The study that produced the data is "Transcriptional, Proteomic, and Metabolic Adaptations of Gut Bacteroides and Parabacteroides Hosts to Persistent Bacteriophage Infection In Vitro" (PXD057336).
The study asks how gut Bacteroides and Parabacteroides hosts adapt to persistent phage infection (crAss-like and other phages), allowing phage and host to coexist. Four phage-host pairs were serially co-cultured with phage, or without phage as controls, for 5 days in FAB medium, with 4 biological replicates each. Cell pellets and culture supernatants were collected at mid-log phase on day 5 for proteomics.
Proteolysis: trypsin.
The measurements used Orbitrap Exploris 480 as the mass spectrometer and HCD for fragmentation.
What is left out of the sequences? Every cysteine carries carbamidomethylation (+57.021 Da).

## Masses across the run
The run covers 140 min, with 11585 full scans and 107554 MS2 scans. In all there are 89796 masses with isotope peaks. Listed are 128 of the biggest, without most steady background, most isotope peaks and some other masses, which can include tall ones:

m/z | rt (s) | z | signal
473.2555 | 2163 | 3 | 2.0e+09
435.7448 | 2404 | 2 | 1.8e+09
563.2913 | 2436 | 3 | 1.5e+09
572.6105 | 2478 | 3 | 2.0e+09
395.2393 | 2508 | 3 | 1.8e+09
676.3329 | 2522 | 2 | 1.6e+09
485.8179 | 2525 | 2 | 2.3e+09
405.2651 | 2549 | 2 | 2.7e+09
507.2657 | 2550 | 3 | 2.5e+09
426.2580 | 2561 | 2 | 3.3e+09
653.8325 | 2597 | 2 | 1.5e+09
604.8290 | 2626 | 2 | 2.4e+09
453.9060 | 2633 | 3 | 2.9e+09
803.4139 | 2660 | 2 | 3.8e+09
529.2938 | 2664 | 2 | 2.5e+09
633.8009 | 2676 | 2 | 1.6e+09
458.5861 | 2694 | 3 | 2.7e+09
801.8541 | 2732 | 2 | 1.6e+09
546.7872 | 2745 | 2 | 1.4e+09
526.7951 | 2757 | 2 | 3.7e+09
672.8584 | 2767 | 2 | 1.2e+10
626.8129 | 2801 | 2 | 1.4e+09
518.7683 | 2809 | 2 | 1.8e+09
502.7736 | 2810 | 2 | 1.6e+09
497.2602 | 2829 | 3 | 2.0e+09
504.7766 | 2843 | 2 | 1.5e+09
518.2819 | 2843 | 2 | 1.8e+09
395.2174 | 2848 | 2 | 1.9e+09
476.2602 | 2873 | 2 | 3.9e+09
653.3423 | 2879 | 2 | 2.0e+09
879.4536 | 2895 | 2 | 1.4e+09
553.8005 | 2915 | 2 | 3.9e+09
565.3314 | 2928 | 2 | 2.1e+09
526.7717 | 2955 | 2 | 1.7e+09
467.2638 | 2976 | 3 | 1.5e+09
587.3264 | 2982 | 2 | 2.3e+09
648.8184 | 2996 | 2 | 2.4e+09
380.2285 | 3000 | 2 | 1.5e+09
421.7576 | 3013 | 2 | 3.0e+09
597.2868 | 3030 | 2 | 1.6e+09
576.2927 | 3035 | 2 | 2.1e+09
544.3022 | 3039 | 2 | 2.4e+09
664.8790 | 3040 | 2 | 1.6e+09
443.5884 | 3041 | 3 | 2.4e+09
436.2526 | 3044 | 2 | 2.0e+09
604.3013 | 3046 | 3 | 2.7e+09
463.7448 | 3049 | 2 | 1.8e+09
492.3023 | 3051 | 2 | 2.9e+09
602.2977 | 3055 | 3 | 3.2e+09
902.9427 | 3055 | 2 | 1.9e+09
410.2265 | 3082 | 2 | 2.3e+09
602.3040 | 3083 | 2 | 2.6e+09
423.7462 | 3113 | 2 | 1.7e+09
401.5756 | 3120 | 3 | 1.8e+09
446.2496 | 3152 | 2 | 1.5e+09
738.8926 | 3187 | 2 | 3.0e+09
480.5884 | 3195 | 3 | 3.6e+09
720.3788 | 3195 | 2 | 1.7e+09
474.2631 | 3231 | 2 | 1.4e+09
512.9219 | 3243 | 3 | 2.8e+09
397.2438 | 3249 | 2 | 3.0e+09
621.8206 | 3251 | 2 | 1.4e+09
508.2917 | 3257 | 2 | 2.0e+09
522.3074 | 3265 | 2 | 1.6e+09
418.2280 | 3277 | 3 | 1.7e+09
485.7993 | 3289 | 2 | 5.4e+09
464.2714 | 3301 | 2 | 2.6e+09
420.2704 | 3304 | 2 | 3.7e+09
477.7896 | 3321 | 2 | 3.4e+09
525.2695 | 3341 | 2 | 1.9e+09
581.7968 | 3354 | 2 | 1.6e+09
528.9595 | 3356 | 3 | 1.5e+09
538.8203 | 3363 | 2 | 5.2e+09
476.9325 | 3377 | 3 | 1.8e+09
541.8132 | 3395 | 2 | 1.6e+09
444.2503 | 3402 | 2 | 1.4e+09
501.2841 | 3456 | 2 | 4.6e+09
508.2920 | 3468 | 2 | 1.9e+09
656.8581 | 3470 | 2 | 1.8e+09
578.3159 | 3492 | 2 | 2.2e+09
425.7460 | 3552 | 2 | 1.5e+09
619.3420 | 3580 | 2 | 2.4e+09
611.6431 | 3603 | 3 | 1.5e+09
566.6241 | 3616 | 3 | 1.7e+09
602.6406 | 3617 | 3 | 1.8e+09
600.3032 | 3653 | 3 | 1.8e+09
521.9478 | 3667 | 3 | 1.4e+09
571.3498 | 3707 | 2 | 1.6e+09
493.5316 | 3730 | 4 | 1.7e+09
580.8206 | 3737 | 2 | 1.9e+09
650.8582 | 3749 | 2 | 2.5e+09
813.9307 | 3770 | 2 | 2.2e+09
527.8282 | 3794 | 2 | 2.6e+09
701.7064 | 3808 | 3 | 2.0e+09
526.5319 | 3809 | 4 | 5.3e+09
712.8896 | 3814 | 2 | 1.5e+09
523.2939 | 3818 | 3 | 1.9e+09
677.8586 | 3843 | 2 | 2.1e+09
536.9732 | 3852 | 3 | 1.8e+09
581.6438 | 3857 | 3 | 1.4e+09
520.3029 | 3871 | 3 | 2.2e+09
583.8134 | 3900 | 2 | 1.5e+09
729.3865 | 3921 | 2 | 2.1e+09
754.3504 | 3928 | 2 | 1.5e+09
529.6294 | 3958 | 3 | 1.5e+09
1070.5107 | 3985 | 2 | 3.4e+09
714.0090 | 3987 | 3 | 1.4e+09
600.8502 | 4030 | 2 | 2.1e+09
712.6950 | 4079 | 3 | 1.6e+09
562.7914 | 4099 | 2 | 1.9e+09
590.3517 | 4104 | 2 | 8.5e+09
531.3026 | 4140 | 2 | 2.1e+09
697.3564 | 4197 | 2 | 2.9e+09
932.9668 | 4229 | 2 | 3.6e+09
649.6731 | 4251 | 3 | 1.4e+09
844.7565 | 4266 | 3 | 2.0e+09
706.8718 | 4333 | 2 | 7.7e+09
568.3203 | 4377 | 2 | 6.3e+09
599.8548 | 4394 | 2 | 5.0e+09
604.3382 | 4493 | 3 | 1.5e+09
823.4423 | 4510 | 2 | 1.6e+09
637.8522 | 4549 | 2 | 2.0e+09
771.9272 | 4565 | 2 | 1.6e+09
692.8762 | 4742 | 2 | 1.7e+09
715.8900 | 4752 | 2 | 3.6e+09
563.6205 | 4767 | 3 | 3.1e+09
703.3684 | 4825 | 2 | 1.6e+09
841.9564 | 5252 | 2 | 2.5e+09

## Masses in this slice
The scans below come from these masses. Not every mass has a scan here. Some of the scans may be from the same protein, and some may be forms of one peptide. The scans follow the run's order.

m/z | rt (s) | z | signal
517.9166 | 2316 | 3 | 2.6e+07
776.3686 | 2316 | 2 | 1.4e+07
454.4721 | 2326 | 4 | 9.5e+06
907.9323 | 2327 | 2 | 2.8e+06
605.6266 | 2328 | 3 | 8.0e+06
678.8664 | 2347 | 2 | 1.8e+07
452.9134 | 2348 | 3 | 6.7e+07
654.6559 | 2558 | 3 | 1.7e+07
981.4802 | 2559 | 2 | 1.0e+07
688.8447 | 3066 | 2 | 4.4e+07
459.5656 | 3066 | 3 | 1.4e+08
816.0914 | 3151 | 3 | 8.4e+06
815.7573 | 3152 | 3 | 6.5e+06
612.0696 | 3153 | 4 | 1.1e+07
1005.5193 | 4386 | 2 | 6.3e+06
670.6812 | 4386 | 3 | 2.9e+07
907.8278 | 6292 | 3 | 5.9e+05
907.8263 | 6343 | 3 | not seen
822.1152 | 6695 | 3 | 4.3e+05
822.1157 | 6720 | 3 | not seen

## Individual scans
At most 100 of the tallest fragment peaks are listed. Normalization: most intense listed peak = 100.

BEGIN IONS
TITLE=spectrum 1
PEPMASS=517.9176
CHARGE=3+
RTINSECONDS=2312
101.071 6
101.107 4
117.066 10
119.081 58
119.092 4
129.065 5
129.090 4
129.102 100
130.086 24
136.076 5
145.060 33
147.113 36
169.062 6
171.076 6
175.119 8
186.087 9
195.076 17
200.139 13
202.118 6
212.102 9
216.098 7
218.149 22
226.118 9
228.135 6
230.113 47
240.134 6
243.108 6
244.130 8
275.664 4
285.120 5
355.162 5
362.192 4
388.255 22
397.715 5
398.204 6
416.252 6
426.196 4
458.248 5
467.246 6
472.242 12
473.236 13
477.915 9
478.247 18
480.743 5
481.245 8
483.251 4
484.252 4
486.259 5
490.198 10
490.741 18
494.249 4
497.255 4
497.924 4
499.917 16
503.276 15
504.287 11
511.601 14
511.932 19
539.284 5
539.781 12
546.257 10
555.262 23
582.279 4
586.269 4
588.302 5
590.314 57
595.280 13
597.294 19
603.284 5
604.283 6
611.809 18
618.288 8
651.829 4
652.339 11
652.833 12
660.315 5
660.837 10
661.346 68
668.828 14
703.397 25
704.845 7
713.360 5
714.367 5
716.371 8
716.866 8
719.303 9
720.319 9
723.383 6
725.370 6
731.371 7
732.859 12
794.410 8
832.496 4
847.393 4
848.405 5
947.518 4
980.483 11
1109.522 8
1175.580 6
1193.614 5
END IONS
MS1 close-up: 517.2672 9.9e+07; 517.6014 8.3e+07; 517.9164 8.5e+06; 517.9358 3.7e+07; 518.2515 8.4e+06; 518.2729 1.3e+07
Top hit: SGANLEGEAKEQYR
Match probability: 99%
Explained peaks: 101.071 imm Q | 101.107 imm K | 117.066 a2 | 136.076 imm Y | 145.060 b2 | 175.119 y1 | 216.098 b3 | 362.192 y5++ | 397.715 y6++ | 426.196 b5-NH3 | 490.741 y8++ | 546.257 y9-H2O++ | 555.262 y9++ | 595.280 y4 | 603.284 y10-NH3++ | 611.809 y10++ | 660.315 y11-NH3++ | 668.828 y11++ | 723.383 y5 | 732.859 y13++ | 794.410 y6 | 980.483 y8 | 1109.522 y9
Looks chimeric with: TQKDMDKLSNGLAK/3 at m/z 516.94, with 147.113 y1 | 218.149 y2 | 230.113 b2 | 388.255 y4 | 473.236 b4 | 719.303 b6 | 847.393 b7

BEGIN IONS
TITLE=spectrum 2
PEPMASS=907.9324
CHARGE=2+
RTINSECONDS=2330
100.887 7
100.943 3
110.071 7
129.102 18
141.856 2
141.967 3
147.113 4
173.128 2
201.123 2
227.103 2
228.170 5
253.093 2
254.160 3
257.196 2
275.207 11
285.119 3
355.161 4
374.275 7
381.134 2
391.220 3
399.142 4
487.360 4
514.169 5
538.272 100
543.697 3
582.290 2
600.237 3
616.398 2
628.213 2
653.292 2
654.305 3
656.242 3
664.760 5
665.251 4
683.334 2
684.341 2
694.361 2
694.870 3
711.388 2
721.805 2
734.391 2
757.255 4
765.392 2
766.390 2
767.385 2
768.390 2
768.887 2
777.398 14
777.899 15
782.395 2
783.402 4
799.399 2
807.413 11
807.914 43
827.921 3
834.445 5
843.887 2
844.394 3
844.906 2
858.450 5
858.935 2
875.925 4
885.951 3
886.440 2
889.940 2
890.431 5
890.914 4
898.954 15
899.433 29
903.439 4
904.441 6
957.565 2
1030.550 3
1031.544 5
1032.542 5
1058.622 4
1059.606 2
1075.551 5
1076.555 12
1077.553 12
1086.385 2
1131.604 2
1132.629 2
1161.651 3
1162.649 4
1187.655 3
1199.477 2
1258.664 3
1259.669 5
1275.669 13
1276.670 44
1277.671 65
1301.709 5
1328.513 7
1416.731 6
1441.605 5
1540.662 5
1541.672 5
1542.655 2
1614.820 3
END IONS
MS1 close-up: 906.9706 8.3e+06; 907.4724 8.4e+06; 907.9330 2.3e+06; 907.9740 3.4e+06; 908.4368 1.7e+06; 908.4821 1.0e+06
Top hit: CTHDNETNNLEIVKK
Match probability: 90%
Explained peaks: 110.071 imm H | 129.102 y1-H2O | 147.113 y1 | 257.196 y2-H2O | 275.207 y2 | 374.275 y3 | 381.134 b3-H2O | 399.142 b3 | 487.360 y4 | 514.169 b4 | 543.697 b9++ | 600.237 b10++ | 616.398 y5 | 628.213 b5 | 656.242 b11-NH3++ | 664.760 b11++ | 757.255 b6 | 768.390 y13-H2O++ | 768.887 y13-NH3++ | 777.398 y13++ | 777.899 y13++ M+1 | 827.921 y14++ | 899.433 precursor-NH3++ | 957.565 y8 | 1058.622 y9 | 1086.385 b9 | 1187.655 y10 | 1199.477 b10 | 1301.709 y11 | 1328.513 b11 | 1416.731 y12 | 1441.605 b12 | 1540.662 b13 | 1541.672 b13 M+1
Looks chimeric with: VTPEQGAVKHIDPRHE/2 at m/z 906.97, with 201.123 b2 | 285.119 y2 | 538.272 y4 | 683.334 b7 | 903.439 y7 | 1258.664 y11 | 1275.669 b12

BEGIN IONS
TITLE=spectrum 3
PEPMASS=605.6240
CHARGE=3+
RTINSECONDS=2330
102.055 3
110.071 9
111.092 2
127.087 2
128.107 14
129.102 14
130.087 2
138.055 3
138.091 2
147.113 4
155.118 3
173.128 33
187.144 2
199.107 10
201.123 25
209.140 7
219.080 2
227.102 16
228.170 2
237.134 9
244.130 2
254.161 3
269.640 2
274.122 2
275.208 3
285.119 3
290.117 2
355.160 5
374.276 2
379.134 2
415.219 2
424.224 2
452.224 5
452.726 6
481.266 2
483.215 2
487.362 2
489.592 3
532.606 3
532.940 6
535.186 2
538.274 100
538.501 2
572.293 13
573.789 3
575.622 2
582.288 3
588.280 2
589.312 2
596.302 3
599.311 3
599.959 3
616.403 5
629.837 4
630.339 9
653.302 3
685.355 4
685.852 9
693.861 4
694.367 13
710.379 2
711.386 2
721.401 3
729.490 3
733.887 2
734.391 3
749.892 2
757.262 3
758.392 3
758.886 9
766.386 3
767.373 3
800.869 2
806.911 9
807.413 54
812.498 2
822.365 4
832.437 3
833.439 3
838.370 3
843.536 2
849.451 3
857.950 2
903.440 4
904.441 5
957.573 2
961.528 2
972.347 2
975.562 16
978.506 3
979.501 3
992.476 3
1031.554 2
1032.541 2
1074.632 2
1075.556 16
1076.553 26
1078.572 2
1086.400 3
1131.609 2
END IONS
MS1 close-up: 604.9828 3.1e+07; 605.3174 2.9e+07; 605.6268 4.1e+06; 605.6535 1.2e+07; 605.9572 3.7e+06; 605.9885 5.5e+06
Same neutral mass as scan 2, in a different charge state and at about the same time. Recurring here: that scan's b6, b9, y1, y2, y3, y4, y5 and y8.
Top hit: CTHDNETNNLEIVKK
Match probability: 90%
Explained peaks: 102.055 imm E | 110.071 imm H | 129.102 y1-H2O | 130.087 y1-NH3 | 147.113 y1 | 275.208 y2 | 374.276 y3 | 379.134 b6++ | 487.362 y4 | 535.186 b9-NH3++ | 599.959 precursor-NH3+++ | 616.403 y5 | 729.490 y6 | 757.262 b6 | 843.536 y7 | 957.573 y8 | 972.347 b8 | 1086.400 b9
Looks chimeric with: VTPEQGAVKHIDPRHE/3 at m/z 604.98, with 201.123 b2 | 285.119 y2 | 538.274 y4 | 653.302 y5 | 766.386 y6 | 903.440 y7

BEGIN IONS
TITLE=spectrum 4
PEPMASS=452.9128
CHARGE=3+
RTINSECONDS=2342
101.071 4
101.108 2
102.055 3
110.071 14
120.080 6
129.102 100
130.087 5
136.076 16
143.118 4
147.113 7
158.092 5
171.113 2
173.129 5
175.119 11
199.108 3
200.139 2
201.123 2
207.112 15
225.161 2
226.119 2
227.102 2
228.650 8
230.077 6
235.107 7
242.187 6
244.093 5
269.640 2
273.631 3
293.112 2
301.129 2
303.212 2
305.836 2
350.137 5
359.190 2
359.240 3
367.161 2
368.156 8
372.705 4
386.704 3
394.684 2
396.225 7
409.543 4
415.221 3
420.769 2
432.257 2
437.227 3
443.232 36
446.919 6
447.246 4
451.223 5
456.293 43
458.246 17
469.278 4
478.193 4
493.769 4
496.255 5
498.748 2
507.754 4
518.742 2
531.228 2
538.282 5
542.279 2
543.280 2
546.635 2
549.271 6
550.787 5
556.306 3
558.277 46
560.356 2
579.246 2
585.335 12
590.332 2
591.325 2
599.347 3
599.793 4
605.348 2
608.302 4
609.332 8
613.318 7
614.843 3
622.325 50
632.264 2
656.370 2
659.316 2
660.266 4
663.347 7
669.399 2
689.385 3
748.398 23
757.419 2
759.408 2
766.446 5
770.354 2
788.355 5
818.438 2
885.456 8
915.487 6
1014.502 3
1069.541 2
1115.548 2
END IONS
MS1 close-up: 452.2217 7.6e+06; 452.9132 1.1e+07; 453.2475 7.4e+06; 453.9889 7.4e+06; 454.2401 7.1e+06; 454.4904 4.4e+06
Top hit: IKTEHYEPAIR
Match probability: 99%
Explained peaks: 101.108 imm K | 102.055 imm E | 110.071 imm H | 136.076 imm Y | 158.092 y1-NH3 | 175.119 y1 | 199.108 internal EP-CO | 225.161 b2-NH3 | 227.102 internal EP | 228.650 y4++ | 242.187 b2 | 293.112 internal YE | 301.129 internal HY | 359.190 internal KTE | 359.240 y3 | 368.156 internal TEH | 386.704 b6++ | 415.221 y10+++ | 443.232 y7++ | 451.223 b7++ | 456.293 y4 | 496.255 internal KTEH | 498.748 y8-H2O++ | 507.754 y8++ | 549.271 y9-H2O++ | 558.277 y9++ | 585.335 y5 | 591.325 b5-H2O | 609.332 b5 | 613.318 y10-H2O++ | 622.325 y10++ | 748.398 y6 | 885.456 y7 | 1014.502 y8 | 1069.541 b9 | 1115.548 y9

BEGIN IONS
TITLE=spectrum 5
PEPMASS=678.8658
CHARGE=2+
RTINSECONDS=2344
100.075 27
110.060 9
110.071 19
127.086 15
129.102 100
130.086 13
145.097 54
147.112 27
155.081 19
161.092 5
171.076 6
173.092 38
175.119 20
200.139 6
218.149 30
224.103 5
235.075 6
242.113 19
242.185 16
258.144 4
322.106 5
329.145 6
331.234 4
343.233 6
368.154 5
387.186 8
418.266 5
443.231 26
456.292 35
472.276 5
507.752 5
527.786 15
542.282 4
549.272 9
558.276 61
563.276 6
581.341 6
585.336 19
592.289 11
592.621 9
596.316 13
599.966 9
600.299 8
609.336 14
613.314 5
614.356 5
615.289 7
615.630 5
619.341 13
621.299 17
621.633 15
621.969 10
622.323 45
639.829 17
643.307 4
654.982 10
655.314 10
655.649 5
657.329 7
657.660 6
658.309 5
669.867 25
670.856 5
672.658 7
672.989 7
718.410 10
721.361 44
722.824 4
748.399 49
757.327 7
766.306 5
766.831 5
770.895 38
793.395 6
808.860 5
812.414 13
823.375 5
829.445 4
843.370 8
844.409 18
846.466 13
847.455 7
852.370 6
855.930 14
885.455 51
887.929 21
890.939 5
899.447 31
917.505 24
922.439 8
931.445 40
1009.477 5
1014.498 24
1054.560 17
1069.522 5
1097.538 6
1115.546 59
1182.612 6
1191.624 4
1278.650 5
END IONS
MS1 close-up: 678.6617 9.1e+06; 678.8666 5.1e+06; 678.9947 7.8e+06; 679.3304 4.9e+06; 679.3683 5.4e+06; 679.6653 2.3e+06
Same neutral mass as scan 4, at another charge and at about the same time. Recurring here: scan 4's y6, y7, y7++, y8, y8++, y9, y9++ and y10++.
Top hit: IKTEHYEPAIR
Match probability: 99%
Explained peaks: 110.071 imm H | 175.119 y1 | 242.185 b2 | 343.233 b3 | 368.154 internal TEH | 443.231 y7++ | 456.292 y4 | 472.276 b4 | 507.752 y8++ | 549.272 y9-H2O++ | 558.276 y9++ | 581.341 a5 | 585.336 y5 | 609.336 b5 | 613.314 y10-H2O++ | 622.323 y10++ | 669.867 precursor-H2O++ | 748.399 y6 | 885.455 y7 | 1014.498 y8 | 1069.522 b9 | 1097.538 y9-H2O | 1115.546 y9 | 1182.612 b10
Looks chimeric with: ATSSM(+15.99)VYSHHAQVSNSIAK/3 at m/z 678.66, with 147.112 y1 | 173.092 b2 | 218.149 y2 | 331.234 y3 | 418.266 y4 | 619.341 y6 | 718.410 y7 | 846.466 y8 | 917.505 y9 | 1054.560 y10 | 1191.624 y11 | 1278.650 y12

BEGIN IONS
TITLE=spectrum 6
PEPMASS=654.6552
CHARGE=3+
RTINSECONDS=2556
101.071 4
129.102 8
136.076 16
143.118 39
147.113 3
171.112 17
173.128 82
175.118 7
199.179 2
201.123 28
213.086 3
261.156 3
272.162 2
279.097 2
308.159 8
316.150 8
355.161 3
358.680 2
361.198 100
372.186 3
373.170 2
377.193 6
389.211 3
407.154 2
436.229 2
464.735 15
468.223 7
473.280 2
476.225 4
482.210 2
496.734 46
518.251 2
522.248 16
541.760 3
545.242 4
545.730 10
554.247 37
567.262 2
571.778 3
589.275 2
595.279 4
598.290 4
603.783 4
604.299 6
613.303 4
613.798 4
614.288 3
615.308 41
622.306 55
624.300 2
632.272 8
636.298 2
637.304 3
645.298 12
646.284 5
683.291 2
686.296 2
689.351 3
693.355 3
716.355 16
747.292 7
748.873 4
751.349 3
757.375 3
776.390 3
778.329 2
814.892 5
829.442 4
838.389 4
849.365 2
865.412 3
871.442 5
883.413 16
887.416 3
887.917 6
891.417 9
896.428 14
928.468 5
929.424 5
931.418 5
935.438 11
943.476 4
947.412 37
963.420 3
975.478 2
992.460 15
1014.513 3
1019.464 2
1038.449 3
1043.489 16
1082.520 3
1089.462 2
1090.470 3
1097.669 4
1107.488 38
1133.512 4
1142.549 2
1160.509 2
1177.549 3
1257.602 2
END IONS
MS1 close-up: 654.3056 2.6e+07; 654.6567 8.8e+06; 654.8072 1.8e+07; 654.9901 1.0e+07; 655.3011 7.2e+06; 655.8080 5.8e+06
Top hit: AVYDQKDQANLTPEQNK
Match probability: 99%
Explained peaks: 101.071 imm Q | 129.102 y1-H2O | 136.076 imm Y | 143.118 a2 | 147.113 y1 | 171.112 b2 | 261.156 y2 | 308.159 y5++ | 355.161 internal PEQ | 358.680 y6++ | 372.186 y3-NH3 | 389.211 y3 | 407.154 internal YDQ | 518.251 y4 | 567.262 b10++ | 598.290 y5-NH3 | 615.308 y5 | 693.355 y12++ | 716.355 y6 | 748.873 y13-NH3++ | 757.375 y13++ | 814.892 y14++ | 829.442 y7 | 887.416 y15-H2O++ | 887.917 y15-NH3++ | 896.428 y15++ | 931.418 b8-NH3 | 943.476 y8 | 1014.513 y9 | 1019.464 b9 | 1133.512 b10 | 1257.602 y11

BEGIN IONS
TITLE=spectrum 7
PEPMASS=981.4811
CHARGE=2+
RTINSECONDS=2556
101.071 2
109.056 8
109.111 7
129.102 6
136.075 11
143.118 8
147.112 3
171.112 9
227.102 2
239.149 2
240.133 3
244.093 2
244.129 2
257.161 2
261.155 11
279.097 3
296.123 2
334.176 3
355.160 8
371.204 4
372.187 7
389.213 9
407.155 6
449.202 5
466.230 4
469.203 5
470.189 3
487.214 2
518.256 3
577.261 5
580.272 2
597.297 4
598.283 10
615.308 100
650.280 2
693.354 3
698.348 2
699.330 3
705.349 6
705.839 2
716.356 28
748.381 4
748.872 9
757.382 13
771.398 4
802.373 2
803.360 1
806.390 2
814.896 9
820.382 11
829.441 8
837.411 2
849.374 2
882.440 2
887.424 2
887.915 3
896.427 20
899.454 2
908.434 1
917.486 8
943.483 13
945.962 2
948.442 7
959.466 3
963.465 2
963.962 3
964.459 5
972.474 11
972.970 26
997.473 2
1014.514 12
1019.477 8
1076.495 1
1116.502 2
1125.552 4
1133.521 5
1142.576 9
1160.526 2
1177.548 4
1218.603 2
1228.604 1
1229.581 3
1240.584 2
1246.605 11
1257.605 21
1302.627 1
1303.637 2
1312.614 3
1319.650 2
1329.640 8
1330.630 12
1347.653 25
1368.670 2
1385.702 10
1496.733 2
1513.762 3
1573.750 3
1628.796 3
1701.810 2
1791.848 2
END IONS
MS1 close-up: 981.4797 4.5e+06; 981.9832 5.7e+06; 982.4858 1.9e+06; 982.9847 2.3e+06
The same neutral mass as scan 6, in a different charge state and at about the same time. The peaks in common include scan 6's y7, y8, y9, y11, y12++, y13++, y14++ and y15++.
Top hit: AVYDQKDQANLTPEQNK
Match probability: 99%
Explained peaks: 101.071 imm Q | 129.102 y1-H2O | 136.075 imm Y | 143.118 a2 | 147.112 y1 | 171.112 b2 | 227.102 internal PE | 244.093 internal DQ | 244.129 y2-NH3 | 257.161 internal QK | 261.155 y2 | 279.097 internal YD | 334.176 b3 | 355.160 internal PEQ | 371.204 y3-H2O | 372.187 y3-NH3 | 389.213 y3 | 407.155 internal YDQ | 449.202 b4 | 469.203 internal PEQN | 487.214 internal DQKD | 518.256 y4 | 577.261 b5 | 597.297 y5-H2O | 598.283 y5-NH3 | 615.308 y5 | 693.354 y12++ | 698.348 y6-H2O | 699.330 y6-NH3 | 705.349 b6 | 716.356 y6 | 748.381 y13-H2O++ | 748.872 y13-NH3++ | 757.382 y13++ | 802.373 b7-H2O | 803.360 b7-NH3 | 806.390 y14-NH3++ | 814.896 y14++ | 820.382 b7 | 829.441 y7 | 887.424 y15-H2O++ | 887.915 y15-NH3++ | 896.427 y15++ | 908.434 b16++ | 943.483 y8 | 945.962 y16++ | 948.442 b8 | 972.474 precursor-H2O++ | 972.970 precursor-NH3++ | 1014.514 y9 | 1019.477 b9 | 1116.502 b10-NH3 | 1125.552 y10-NH3 | 1133.521 b10 | 1142.576 y10 | 1218.603 a11 | 1228.604 b11-H2O | 1229.581 b11-NH3 | 1240.584 y11-NH3 | 1246.605 b11 | 1257.605 y11 | 1319.650 a12 | 1329.640 b12-H2O | 1330.630 b12-NH3 | 1347.653 b12 | 1368.670 y12-NH3 | 1385.702 y12 | 1496.733 y13-NH3 | 1513.762 y13 | 1573.750 b14 | 1628.796 y14 | 1701.810 b15 | 1791.848 y15

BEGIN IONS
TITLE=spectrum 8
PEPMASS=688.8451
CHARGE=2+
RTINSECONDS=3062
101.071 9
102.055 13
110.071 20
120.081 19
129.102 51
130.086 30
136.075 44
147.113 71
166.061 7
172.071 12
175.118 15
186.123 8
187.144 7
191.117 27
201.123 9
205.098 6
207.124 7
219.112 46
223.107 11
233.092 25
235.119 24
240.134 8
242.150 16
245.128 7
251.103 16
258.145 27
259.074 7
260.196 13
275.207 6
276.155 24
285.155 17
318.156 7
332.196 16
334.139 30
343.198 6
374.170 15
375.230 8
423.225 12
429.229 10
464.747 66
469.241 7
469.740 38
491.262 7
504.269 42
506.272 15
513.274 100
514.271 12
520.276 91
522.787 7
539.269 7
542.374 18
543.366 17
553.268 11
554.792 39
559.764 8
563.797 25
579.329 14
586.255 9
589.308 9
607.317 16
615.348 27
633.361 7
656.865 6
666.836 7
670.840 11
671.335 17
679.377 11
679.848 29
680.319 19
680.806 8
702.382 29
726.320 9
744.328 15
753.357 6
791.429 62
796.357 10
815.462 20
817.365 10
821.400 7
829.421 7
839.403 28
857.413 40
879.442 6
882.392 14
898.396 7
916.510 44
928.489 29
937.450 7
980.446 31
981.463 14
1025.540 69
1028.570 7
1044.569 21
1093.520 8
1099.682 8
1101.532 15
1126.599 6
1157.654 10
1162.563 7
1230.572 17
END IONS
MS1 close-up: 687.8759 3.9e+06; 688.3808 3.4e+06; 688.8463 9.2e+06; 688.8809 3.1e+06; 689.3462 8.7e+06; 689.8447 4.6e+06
Top hit: YSTPHGTIPFEK
Match probability: 99%
Explained peaks: 102.055 imm E | 110.071 imm H | 120.081 imm F | 129.102 y1-H2O | 130.086 y1-NH3 | 136.075 imm Y | 147.113 y1 | 207.124 internal PH-CO | 223.107 a2 | 233.092 b2-H2O | 235.119 internal PH | 245.128 internal PF | 251.103 b2 | 258.145 y2-H2O | 276.155 y2 | 334.139 b3-H2O | 374.170 internal PFE | 423.225 y3 | 464.747 y8++ | 504.269 y9-H2O++ | 506.272 internal PHGTI | 513.274 y9++ | 520.276 y4 | 554.792 y10-H2O++ | 563.797 y10++ | 586.255 b5 | 607.317 y11++ | 615.348 y5-H2O | 633.361 y5 | 726.320 b7-H2O | 744.328 b7 | 791.429 y7 | 829.421 a8 | 839.403 b8-H2O | 857.413 b8 | 928.489 y8 | 1025.540 y9 | 1101.532 b10 | 1126.599 y10 | 1230.572 b11
Looks chimeric with: AFLQTLSPENKK/2 at m/z 688.38, with 219.112 b2 | 275.207 y2 | 332.196 b3 | 702.382 y6 | 815.462 y7 | 916.510 y8 | 1044.569 y9 | 1157.654 y10

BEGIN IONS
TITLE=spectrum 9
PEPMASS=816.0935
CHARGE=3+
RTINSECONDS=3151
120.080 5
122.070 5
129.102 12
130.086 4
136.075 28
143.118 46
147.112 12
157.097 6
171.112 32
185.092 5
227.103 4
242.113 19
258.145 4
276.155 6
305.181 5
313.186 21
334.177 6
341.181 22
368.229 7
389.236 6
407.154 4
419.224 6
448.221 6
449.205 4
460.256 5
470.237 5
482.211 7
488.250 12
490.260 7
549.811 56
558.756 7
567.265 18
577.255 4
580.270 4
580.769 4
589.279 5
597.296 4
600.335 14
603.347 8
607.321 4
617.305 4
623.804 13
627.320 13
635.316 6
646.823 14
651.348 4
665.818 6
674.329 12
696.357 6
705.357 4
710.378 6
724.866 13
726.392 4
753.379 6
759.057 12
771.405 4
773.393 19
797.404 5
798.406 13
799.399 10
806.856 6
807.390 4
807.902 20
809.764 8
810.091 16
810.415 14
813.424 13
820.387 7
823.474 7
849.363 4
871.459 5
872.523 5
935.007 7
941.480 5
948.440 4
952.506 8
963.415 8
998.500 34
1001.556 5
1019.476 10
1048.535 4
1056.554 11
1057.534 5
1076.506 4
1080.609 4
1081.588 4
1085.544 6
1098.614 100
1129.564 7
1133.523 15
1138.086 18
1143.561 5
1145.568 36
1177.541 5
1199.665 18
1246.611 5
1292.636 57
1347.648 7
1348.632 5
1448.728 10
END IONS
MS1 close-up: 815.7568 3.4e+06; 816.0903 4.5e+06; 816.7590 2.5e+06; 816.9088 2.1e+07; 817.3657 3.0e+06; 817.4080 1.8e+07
Top hit: AVYDQKDQANLTPEQNKLLEK with an M+1 precursor
Match probability: 99%
Explained peaks: 129.102 y1-H2O | 130.086 y1-NH3 | 136.075 imm Y | 143.118 a2 | 147.112 y1 | 171.112 b2 | 227.103 internal PE | 258.145 y2-H2O | 276.155 y2 | 334.177 b3 | 389.236 y3 | 407.154 internal YDQ | 449.205 b4 | 549.811 y9++ | 558.756 b10-NH3++ | 567.265 b10++ | 577.255 b5 | 597.296 internal PEQNK | 600.335 y10++ | 623.804 b11++ | 665.818 b12-NH3++ | 674.329 b12++ | 705.357 b6 | 710.378 internal PEQNKL | 759.057 y19+++ | 809.764 precursor-H2O+++ | 810.091 precursor-NH3+++ | 820.387 b7 | 872.523 y7 | 935.007 y16++ | 948.440 b8 | 1001.556 y8 | 1019.476 b9 | 1056.554 y18++ | 1080.609 y9-H2O | 1081.588 y9-NH3 | 1098.614 y9 | 1129.564 y19-NH3++ | 1133.523 b10 | 1138.086 y19++ | 1199.665 y10 | 1246.611 b11 | 1347.648 b12

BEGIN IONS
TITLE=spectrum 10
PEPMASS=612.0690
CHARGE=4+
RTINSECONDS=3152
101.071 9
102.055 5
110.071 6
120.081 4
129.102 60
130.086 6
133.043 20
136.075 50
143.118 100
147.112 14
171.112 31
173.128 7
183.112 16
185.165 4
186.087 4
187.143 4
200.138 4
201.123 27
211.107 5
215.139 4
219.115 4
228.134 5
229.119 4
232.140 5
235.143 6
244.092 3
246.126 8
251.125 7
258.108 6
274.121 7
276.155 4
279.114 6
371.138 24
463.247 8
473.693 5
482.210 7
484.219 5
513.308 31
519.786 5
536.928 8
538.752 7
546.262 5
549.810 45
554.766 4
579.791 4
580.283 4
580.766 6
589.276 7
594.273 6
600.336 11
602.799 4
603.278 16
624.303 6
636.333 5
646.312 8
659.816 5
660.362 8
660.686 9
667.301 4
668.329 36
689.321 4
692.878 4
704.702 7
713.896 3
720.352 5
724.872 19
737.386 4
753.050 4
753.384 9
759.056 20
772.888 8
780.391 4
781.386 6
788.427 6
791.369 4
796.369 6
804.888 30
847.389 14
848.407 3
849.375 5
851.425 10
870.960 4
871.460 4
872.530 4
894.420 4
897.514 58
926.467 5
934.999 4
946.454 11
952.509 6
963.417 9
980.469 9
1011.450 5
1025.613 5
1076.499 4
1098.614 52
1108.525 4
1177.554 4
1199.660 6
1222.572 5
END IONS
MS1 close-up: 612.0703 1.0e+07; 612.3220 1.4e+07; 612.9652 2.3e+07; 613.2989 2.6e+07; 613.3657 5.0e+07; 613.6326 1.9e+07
Against scan 7, this peptide measures about 483.30 Da heavier. Recurring here: scan 7's b2 and y1. Shifted by that mass, divided by the ion's charge: scan 7's y5 to 1098.614 (y9 here), y6 to 1199.660 (y10 here), y12++ to 934.999 (y16++ here).
Top hit: AVYDQKDQANLTPEQNKLLEK
Match probability: 99%
Explained peaks: 101.071 imm Q | 102.055 imm E | 129.102 y1-H2O | 130.086 y1-NH3 | 136.075 imm Y | 143.118 a2 | 147.112 y1 | 171.112 b2 | 276.155 y2 | 549.810 y9++ | 600.336 y10++ | 704.702 y18+++ | 713.896 y12++ | 759.056 y19+++ | 870.960 y15++ | 871.460 y15++ M+1 | 934.999 y16++ | 1098.614 y9 | 1199.660 y10
Looks chimeric with: EVCLLNQENIM(+15.99)DSKK/3 at m/z 612.96, with 229.119 b2 | 624.303 y5 | 737.386 y6 | 851.425 y7 | 980.469 y8 | 1108.525 y9 | 1222.572 y10

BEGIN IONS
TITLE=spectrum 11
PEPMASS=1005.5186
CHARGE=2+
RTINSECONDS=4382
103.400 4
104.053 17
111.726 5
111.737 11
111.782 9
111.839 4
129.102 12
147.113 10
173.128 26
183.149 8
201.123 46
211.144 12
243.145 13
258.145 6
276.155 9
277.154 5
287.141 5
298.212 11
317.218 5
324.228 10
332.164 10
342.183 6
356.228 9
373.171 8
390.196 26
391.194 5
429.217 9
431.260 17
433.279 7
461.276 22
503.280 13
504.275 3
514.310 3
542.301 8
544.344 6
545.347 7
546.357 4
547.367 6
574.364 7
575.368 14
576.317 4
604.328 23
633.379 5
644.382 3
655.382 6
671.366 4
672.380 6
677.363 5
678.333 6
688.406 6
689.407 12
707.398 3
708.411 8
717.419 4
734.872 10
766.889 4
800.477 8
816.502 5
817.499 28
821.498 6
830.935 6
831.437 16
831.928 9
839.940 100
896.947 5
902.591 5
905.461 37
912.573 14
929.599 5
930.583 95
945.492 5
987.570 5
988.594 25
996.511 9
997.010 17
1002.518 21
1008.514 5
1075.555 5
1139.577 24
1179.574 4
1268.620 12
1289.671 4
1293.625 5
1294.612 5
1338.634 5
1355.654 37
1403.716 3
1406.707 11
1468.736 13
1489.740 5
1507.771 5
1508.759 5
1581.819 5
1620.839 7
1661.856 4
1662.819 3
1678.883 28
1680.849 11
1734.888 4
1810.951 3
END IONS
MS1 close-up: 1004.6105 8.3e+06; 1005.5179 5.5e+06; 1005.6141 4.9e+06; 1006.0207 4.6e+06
Top hit: SIMPLLSEHGNNITLNEK
Match probability: 99%
Explained peaks: 104.053 imm M | 129.102 y1-H2O | 147.113 y1 | 173.128 a2 | 183.149 internal PL-CO | 201.123 b2 | 211.144 internal PL | 258.145 y2-H2O | 276.155 y2 | 324.228 internal PLL | 332.164 b3 | 342.183 internal IMP | 373.171 y3-NH3 | 390.196 y3 | 429.217 b4 | 503.280 y4 | 542.301 b5 | 604.328 y5 | 655.382 b6 | 677.363 internal PLLSEH | 678.333 y12++ | 717.419 y6 | 734.872 y13++ | 830.935 y15-H2O++ | 839.940 y15++ | 896.947 y16-NH3++ | 905.461 y16++ | 945.492 y8 | 996.511 precursor-H2O++ | 997.010 precursor-NH3++ | 1002.518 y9 | 1008.514 b9 | 1139.577 y10 | 1179.574 b11 | 1268.620 y11 | 1293.625 b12 | 1338.634 y12-NH3 | 1355.654 y12 | 1406.707 b13 | 1468.736 y13 | 1489.740 b14-H2O | 1581.819 y14 | 1620.839 b15 | 1661.856 y15-NH3 | 1678.883 y15 | 1734.888 b16

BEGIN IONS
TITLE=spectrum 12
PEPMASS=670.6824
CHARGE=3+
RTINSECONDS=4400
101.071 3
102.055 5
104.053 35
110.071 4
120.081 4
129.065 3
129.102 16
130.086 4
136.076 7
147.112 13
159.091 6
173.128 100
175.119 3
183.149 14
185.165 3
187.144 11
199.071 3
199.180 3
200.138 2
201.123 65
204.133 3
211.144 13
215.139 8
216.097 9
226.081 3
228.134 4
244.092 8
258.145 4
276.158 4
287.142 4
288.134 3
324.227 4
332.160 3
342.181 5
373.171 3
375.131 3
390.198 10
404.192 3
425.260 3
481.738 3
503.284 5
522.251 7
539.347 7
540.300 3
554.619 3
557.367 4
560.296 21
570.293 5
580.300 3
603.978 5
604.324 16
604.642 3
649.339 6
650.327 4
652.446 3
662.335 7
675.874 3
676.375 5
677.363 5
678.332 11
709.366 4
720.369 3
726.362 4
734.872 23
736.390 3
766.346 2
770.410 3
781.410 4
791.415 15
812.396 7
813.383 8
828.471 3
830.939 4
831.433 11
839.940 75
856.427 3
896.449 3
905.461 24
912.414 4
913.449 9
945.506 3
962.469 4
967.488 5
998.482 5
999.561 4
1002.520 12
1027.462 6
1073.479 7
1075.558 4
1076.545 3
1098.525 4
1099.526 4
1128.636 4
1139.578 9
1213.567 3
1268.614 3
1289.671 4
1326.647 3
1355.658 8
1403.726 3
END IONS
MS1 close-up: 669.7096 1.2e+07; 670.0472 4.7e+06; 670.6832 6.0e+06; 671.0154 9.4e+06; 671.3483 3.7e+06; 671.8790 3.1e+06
The same neutral mass as scan 11, at another charge and at about the same time. Recurring here: scan 11's y9, y10, y11, y12, y12++, y13++, y15++ and y16++.
Top hit: SIMPLLSEHGNNITLNEK
Match probability: 99%
Explained peaks: 102.055 imm E | 104.053 imm M | 110.071 imm H | 129.102 y1-H2O | 130.086 y1-NH3 | 147.112 y1 | 173.128 a2 | 183.149 internal PL-CO | 187.144 internal IT-CO | 200.138 internal NI-CO | 201.123 b2 | 211.144 internal PL | 215.139 internal IT | 216.097 internal NE-CO | 226.081 internal NE-H2O | 228.134 internal NI | 244.092 internal NE | 258.145 y2-H2O | 276.158 y2 | 324.227 internal PLL | 332.160 b3 | 373.171 y3-NH3 | 390.198 y3 | 503.284 y4 | 540.300 internal PLLSE | 560.296 y15+++ | 570.293 y10++ | 603.978 y16+++ | 604.324 y5 | 677.363 internal PLLSEH | 678.332 y12++ | 726.362 y13-NH3++ | 734.872 y13++ | 791.415 y14++ | 830.939 y15-H2O++ | 831.433 y15-NH3++ | 839.940 y15++ | 896.449 y16-H2O++ | 905.461 y16++ | 945.506 y8 | 1002.520 y9 | 1139.578 y10 | 1268.614 y11 | 1355.658 y12

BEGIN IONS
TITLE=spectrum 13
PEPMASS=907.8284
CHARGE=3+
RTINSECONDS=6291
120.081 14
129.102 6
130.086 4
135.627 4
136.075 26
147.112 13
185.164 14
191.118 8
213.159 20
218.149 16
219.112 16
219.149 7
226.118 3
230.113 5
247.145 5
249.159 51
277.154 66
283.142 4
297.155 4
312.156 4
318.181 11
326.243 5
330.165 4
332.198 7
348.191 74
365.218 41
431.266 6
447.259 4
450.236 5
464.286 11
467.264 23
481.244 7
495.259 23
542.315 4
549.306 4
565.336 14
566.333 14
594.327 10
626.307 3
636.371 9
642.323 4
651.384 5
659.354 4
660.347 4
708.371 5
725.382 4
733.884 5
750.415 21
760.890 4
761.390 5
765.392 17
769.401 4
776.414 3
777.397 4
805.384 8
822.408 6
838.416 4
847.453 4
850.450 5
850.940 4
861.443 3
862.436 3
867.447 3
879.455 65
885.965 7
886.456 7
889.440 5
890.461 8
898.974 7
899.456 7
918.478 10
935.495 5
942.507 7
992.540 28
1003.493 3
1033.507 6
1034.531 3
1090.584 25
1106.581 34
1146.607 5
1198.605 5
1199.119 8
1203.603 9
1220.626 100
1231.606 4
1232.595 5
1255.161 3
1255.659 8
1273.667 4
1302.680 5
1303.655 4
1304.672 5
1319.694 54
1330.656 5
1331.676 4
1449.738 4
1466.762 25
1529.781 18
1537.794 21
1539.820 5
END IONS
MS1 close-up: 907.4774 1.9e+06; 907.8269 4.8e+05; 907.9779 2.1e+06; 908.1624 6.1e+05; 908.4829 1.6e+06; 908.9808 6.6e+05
Top hit: LVLTDPAQLAGLPQSAIDAAAETAKEK
Match probability: 90%
Explained peaks: 129.102 y1-H2O | 130.086 y1-NH3 | 147.112 y1 | 185.164 a2 | 213.159 b2 | 326.243 b3 | 542.315 b5 | 765.392 y15++ | 776.414 y7 | 847.453 y8 | 850.450 y17++ | 885.965 y18++ | 918.478 y9 | 942.507 y19++ | 1033.507 y10 | 1090.584 y22++ | 1146.607 y11 | 1198.605 y24++ | 1255.161 y25++ | 1255.659 y25++ M+1 | 1304.672 y13 | 1529.781 y15
Looks chimeric with: YLAFVNNIENATVFAK/2 at m/z 907.48, with 218.149 y2 | 277.154 b2 | 348.191 b3 | 365.218 y3 | 464.286 y4 | 495.259 b4 | 565.336 y5 | 594.327 b5 | 636.371 y6 | 708.371 b6 | 750.415 y7 | 879.455 y8 | 935.495 b8 | 992.540 y9 | 1106.581 y10 | 1220.626 y11 | 1319.694 y12 | 1449.738 b13 | 1466.762 y13 | 1537.794 y14

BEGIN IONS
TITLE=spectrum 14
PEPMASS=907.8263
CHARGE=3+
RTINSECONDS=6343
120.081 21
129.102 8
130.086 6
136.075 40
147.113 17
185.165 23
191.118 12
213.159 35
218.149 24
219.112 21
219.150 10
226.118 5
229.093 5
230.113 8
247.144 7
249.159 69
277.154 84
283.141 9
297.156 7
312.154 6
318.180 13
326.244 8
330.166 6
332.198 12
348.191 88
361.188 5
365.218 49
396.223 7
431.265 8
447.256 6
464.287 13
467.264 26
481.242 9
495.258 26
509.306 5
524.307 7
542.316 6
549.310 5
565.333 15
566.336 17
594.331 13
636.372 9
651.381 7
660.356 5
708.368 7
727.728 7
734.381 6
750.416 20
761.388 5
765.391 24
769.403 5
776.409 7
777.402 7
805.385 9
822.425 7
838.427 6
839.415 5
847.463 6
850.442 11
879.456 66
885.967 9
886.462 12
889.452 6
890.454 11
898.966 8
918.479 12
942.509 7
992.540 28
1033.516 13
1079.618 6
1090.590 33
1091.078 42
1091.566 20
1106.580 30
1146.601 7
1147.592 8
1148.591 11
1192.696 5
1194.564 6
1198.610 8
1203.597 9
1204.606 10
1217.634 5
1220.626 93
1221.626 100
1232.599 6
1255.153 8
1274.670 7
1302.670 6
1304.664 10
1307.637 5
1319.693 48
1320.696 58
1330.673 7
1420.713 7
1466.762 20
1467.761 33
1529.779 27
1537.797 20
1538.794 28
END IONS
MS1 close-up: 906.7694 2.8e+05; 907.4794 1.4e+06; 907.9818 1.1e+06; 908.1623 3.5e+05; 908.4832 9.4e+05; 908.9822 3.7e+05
The same precursor as scan 13. Shared peaks include that scan's y15, y15++, y17++, y18++, y19++, y22++, y24++ and y25++.
Top hit: LVLTDPAQLAGLPQSAIDAAAETAKEK
Match probability: 99%
Explained peaks: 129.102 y1-H2O | 130.086 y1-NH3 | 147.113 y1 | 185.165 a2 | 213.159 b2 | 326.244 b3 | 524.307 b5-H2O | 542.316 b5 | 708.368 y14-NH3++ | 765.391 y15++ | 776.409 y7 | 847.463 y8 | 850.442 y17++ | 885.967 y18++ | 886.462 y18++ M+1 | 918.479 y9 | 942.509 y19++ | 1033.516 y10 | 1079.618 b11 | 1090.590 y22++ | 1146.601 y11 | 1192.696 b12 | 1198.610 y24++ | 1217.634 y12 | 1255.153 y25++ | 1304.664 y13 | 1529.779 y15
Looks chimeric with: YLAFVNNIENATVFAK/2 at m/z 907.48, with 218.149 y2 | 277.154 b2 | 348.191 b3 | 365.218 y3 | 464.287 y4 | 495.258 b4 | 565.333 y5 | 594.331 b5 | 636.372 y6 | 750.416 y7 | 879.456 y8 | 992.540 y9 | 1106.580 y10 | 1220.626 y11 | 1319.693 y12 | 1466.762 y13 | 1537.797 y14

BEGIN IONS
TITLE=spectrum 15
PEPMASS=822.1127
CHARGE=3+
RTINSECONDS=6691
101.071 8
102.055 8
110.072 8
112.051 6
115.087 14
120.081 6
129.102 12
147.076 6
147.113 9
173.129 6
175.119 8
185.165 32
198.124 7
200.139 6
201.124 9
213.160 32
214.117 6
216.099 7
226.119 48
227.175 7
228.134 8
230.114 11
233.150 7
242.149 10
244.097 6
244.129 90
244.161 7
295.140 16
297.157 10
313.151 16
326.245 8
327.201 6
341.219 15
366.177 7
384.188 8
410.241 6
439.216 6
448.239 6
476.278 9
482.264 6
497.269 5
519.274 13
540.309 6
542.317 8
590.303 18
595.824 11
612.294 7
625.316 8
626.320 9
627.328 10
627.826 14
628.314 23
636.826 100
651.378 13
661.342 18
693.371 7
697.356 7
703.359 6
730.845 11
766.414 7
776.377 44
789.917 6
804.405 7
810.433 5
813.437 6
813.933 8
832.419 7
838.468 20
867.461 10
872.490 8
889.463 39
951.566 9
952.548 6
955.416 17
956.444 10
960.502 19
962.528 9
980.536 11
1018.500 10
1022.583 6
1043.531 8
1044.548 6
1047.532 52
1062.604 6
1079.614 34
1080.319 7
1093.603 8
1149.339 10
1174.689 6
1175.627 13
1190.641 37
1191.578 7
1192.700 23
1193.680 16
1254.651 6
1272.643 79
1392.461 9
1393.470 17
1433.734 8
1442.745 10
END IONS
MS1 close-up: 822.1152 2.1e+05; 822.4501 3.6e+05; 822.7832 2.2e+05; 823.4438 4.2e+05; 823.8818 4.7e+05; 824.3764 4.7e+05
Against scan 14, this peptide measures about 257.14 Da lighter. Shared peaks include scan 14's b2, b3, b5, b11, b12 and y1. Moved by the same mass: that scan's y7 to 519.274 (y5 here), y9 to 661.342 (y7 here), y10 to 776.377 (y8 here), y11 to 889.463 (y9 here), y12 to 960.502 (y10 here).
Top hit: LVLTDPAQLAGLPQSAIDAAAETAK
Match probability: 99%
Explained peaks: 101.071 imm Q | 102.055 imm E | 129.102 y1-H2O | 147.113 y1 | 185.165 a2 | 198.124 internal PQ-CO | 200.139 y2-H2O | 201.124 y2-NH3 | 213.160 b2 | 214.117 internal AAA | 216.099 internal QS | 226.119 internal PQ | 242.149 internal QL | 295.140 internal PQS-H2O | 297.157 internal PAQ | 313.151 internal PQS | 326.245 b3 | 384.188 internal PQSA | 410.241 internal PAQL | 448.239 y4 | 497.269 internal PQSAI | 519.274 y5 | 542.317 b5 | 627.826 y13-H2O++ | 628.314 y13-NH3++ | 636.826 y13++ | 661.342 y7 | 693.371 y14++ | 776.377 y8 | 813.933 y17++ | 838.468 b8 | 889.463 y9 | 951.566 b9 | 960.502 y10 | 1022.583 b10 | 1047.532 y11 | 1079.614 b11 | 1174.689 b12-H2O | 1192.700 b12 | 1254.651 y13-H2O | 1272.643 y13 | 1442.745 y15

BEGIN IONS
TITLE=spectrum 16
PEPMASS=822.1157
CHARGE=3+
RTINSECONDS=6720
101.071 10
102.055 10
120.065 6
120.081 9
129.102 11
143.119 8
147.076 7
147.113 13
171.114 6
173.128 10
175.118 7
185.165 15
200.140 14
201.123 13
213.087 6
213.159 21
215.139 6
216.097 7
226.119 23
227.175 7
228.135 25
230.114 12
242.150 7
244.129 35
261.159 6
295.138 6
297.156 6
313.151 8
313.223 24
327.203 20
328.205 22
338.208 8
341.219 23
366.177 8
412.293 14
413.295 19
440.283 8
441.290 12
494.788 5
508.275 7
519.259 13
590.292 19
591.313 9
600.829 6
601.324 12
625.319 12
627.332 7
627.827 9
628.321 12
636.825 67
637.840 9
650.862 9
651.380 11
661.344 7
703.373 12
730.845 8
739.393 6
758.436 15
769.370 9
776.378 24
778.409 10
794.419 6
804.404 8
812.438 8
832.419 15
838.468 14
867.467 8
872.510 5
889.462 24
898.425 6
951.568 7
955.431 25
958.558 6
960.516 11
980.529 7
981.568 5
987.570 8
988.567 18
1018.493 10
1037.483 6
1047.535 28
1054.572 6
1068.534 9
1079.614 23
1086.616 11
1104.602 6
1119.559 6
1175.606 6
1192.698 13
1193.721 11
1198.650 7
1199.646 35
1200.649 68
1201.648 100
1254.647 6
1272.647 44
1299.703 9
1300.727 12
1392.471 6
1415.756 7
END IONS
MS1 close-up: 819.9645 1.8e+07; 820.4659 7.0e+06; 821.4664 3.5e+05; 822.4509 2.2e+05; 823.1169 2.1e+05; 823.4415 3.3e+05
Same precursor as scan 15 and at about the same time. Shared peaks include that scan's y1, y7, y8, y9, y10, y11, y13 and y13++.
Top hit: LVLTDPAQLAGLPQSAIDAAAETAK
Match probability: 99%
Explained peaks: 101.071 imm Q | 102.055 imm E | 129.102 y1-H2O | 147.113 y1 | 185.165 a2 | 200.140 y2-H2O | 201.123 y2-NH3 | 213.159 b2 | 242.150 internal LAG | 297.156 internal PAQ | 313.151 internal PQS | 627.827 y13-H2O++ | 628.321 y13-NH3++ | 636.825 y13++ | 661.344 y7 | 776.378 y8 | 838.468 b8 | 889.462 y9 | 951.568 b9 | 960.516 y10 | 1047.535 y11 | 1079.614 b11 | 1175.606 y12 | 1192.698 b12 | 1254.647 y13-H2O | 1272.647 y13

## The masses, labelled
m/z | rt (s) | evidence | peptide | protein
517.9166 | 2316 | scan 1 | SGANLEGEAKEQYR | M3 family peptidase (A0AB37M7W0)
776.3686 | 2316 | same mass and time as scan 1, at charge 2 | SGANLEGEAKEQYR | M3 family peptidase (A0AB37M7W0)
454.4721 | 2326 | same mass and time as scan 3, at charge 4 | CTHDNETNNLEIVKK | M3 family peptidase (A0AB37M7W0)
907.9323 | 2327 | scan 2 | CTHDNETNNLEIVKK | M3 family peptidase (A0AB37M7W0)
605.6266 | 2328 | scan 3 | CTHDNETNNLEIVKK | M3 family peptidase (A0AB37M7W0)
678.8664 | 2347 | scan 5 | IKTEHYEPAIR | M3 family peptidase (A0AB37M7W0)
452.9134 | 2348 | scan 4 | IKTEHYEPAIR | M3 family peptidase (A0AB37M7W0)
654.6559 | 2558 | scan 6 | AVYDQKDQANLTPEQNK | M3 family peptidase (A0AB37M7W0)
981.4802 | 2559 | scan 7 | AVYDQKDQANLTPEQNK | M3 family peptidase (A0AB37M7W0)
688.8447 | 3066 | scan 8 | YSTPHGTIPFEK | M3 family peptidase (A0AB37M7W0)
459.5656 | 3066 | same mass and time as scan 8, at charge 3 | YSTPHGTIPFEK | M3 family peptidase (A0AB37M7W0)
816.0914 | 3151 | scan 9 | AVYDQKDQANLTPEQNKLLEK with an M+1 precursor | M3 family peptidase (A0AB37M7W0)
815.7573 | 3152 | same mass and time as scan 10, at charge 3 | AVYDQKDQANLTPEQNKLLEK | M3 family peptidase (A0AB37M7W0)
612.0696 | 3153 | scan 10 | AVYDQKDQANLTPEQNKLLEK | M3 family peptidase (A0AB37M7W0)
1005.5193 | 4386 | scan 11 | SIMPLLSEHGNNITLNEK | M3 family peptidase (A0AB37M7W0)
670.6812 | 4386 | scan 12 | SIMPLLSEHGNNITLNEK | M3 family peptidase (A0AB37M7W0)
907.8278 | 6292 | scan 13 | LVLTDPAQLAGLPQSAIDAAAETAKEK | M3 family peptidase (A0AB37M7W0)
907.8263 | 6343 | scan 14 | LVLTDPAQLAGLPQSAIDAAAETAKEK | M3 family peptidase (A0AB37M7W0)
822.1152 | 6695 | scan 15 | LVLTDPAQLAGLPQSAIDAAAETAK | M3 family peptidase (A0AB37M7W0)
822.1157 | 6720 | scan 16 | LVLTDPAQLAGLPQSAIDAAAETAK | M3 family peptidase (A0AB37M7W0)

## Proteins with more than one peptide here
- Scans 1, 2, 3, 4, 5, 6, 7, 8, 9, 10, 11, 12, 13, 14, 15 and 16: 9 peptides of M3 family peptidase (DWZ32_20415, A0AB37M7W0, Bacteroides intestinalis). These scans cover residues 14-36, 97-114, 121-141, 149-162, 188-214 and 252-266 of its 685 residues.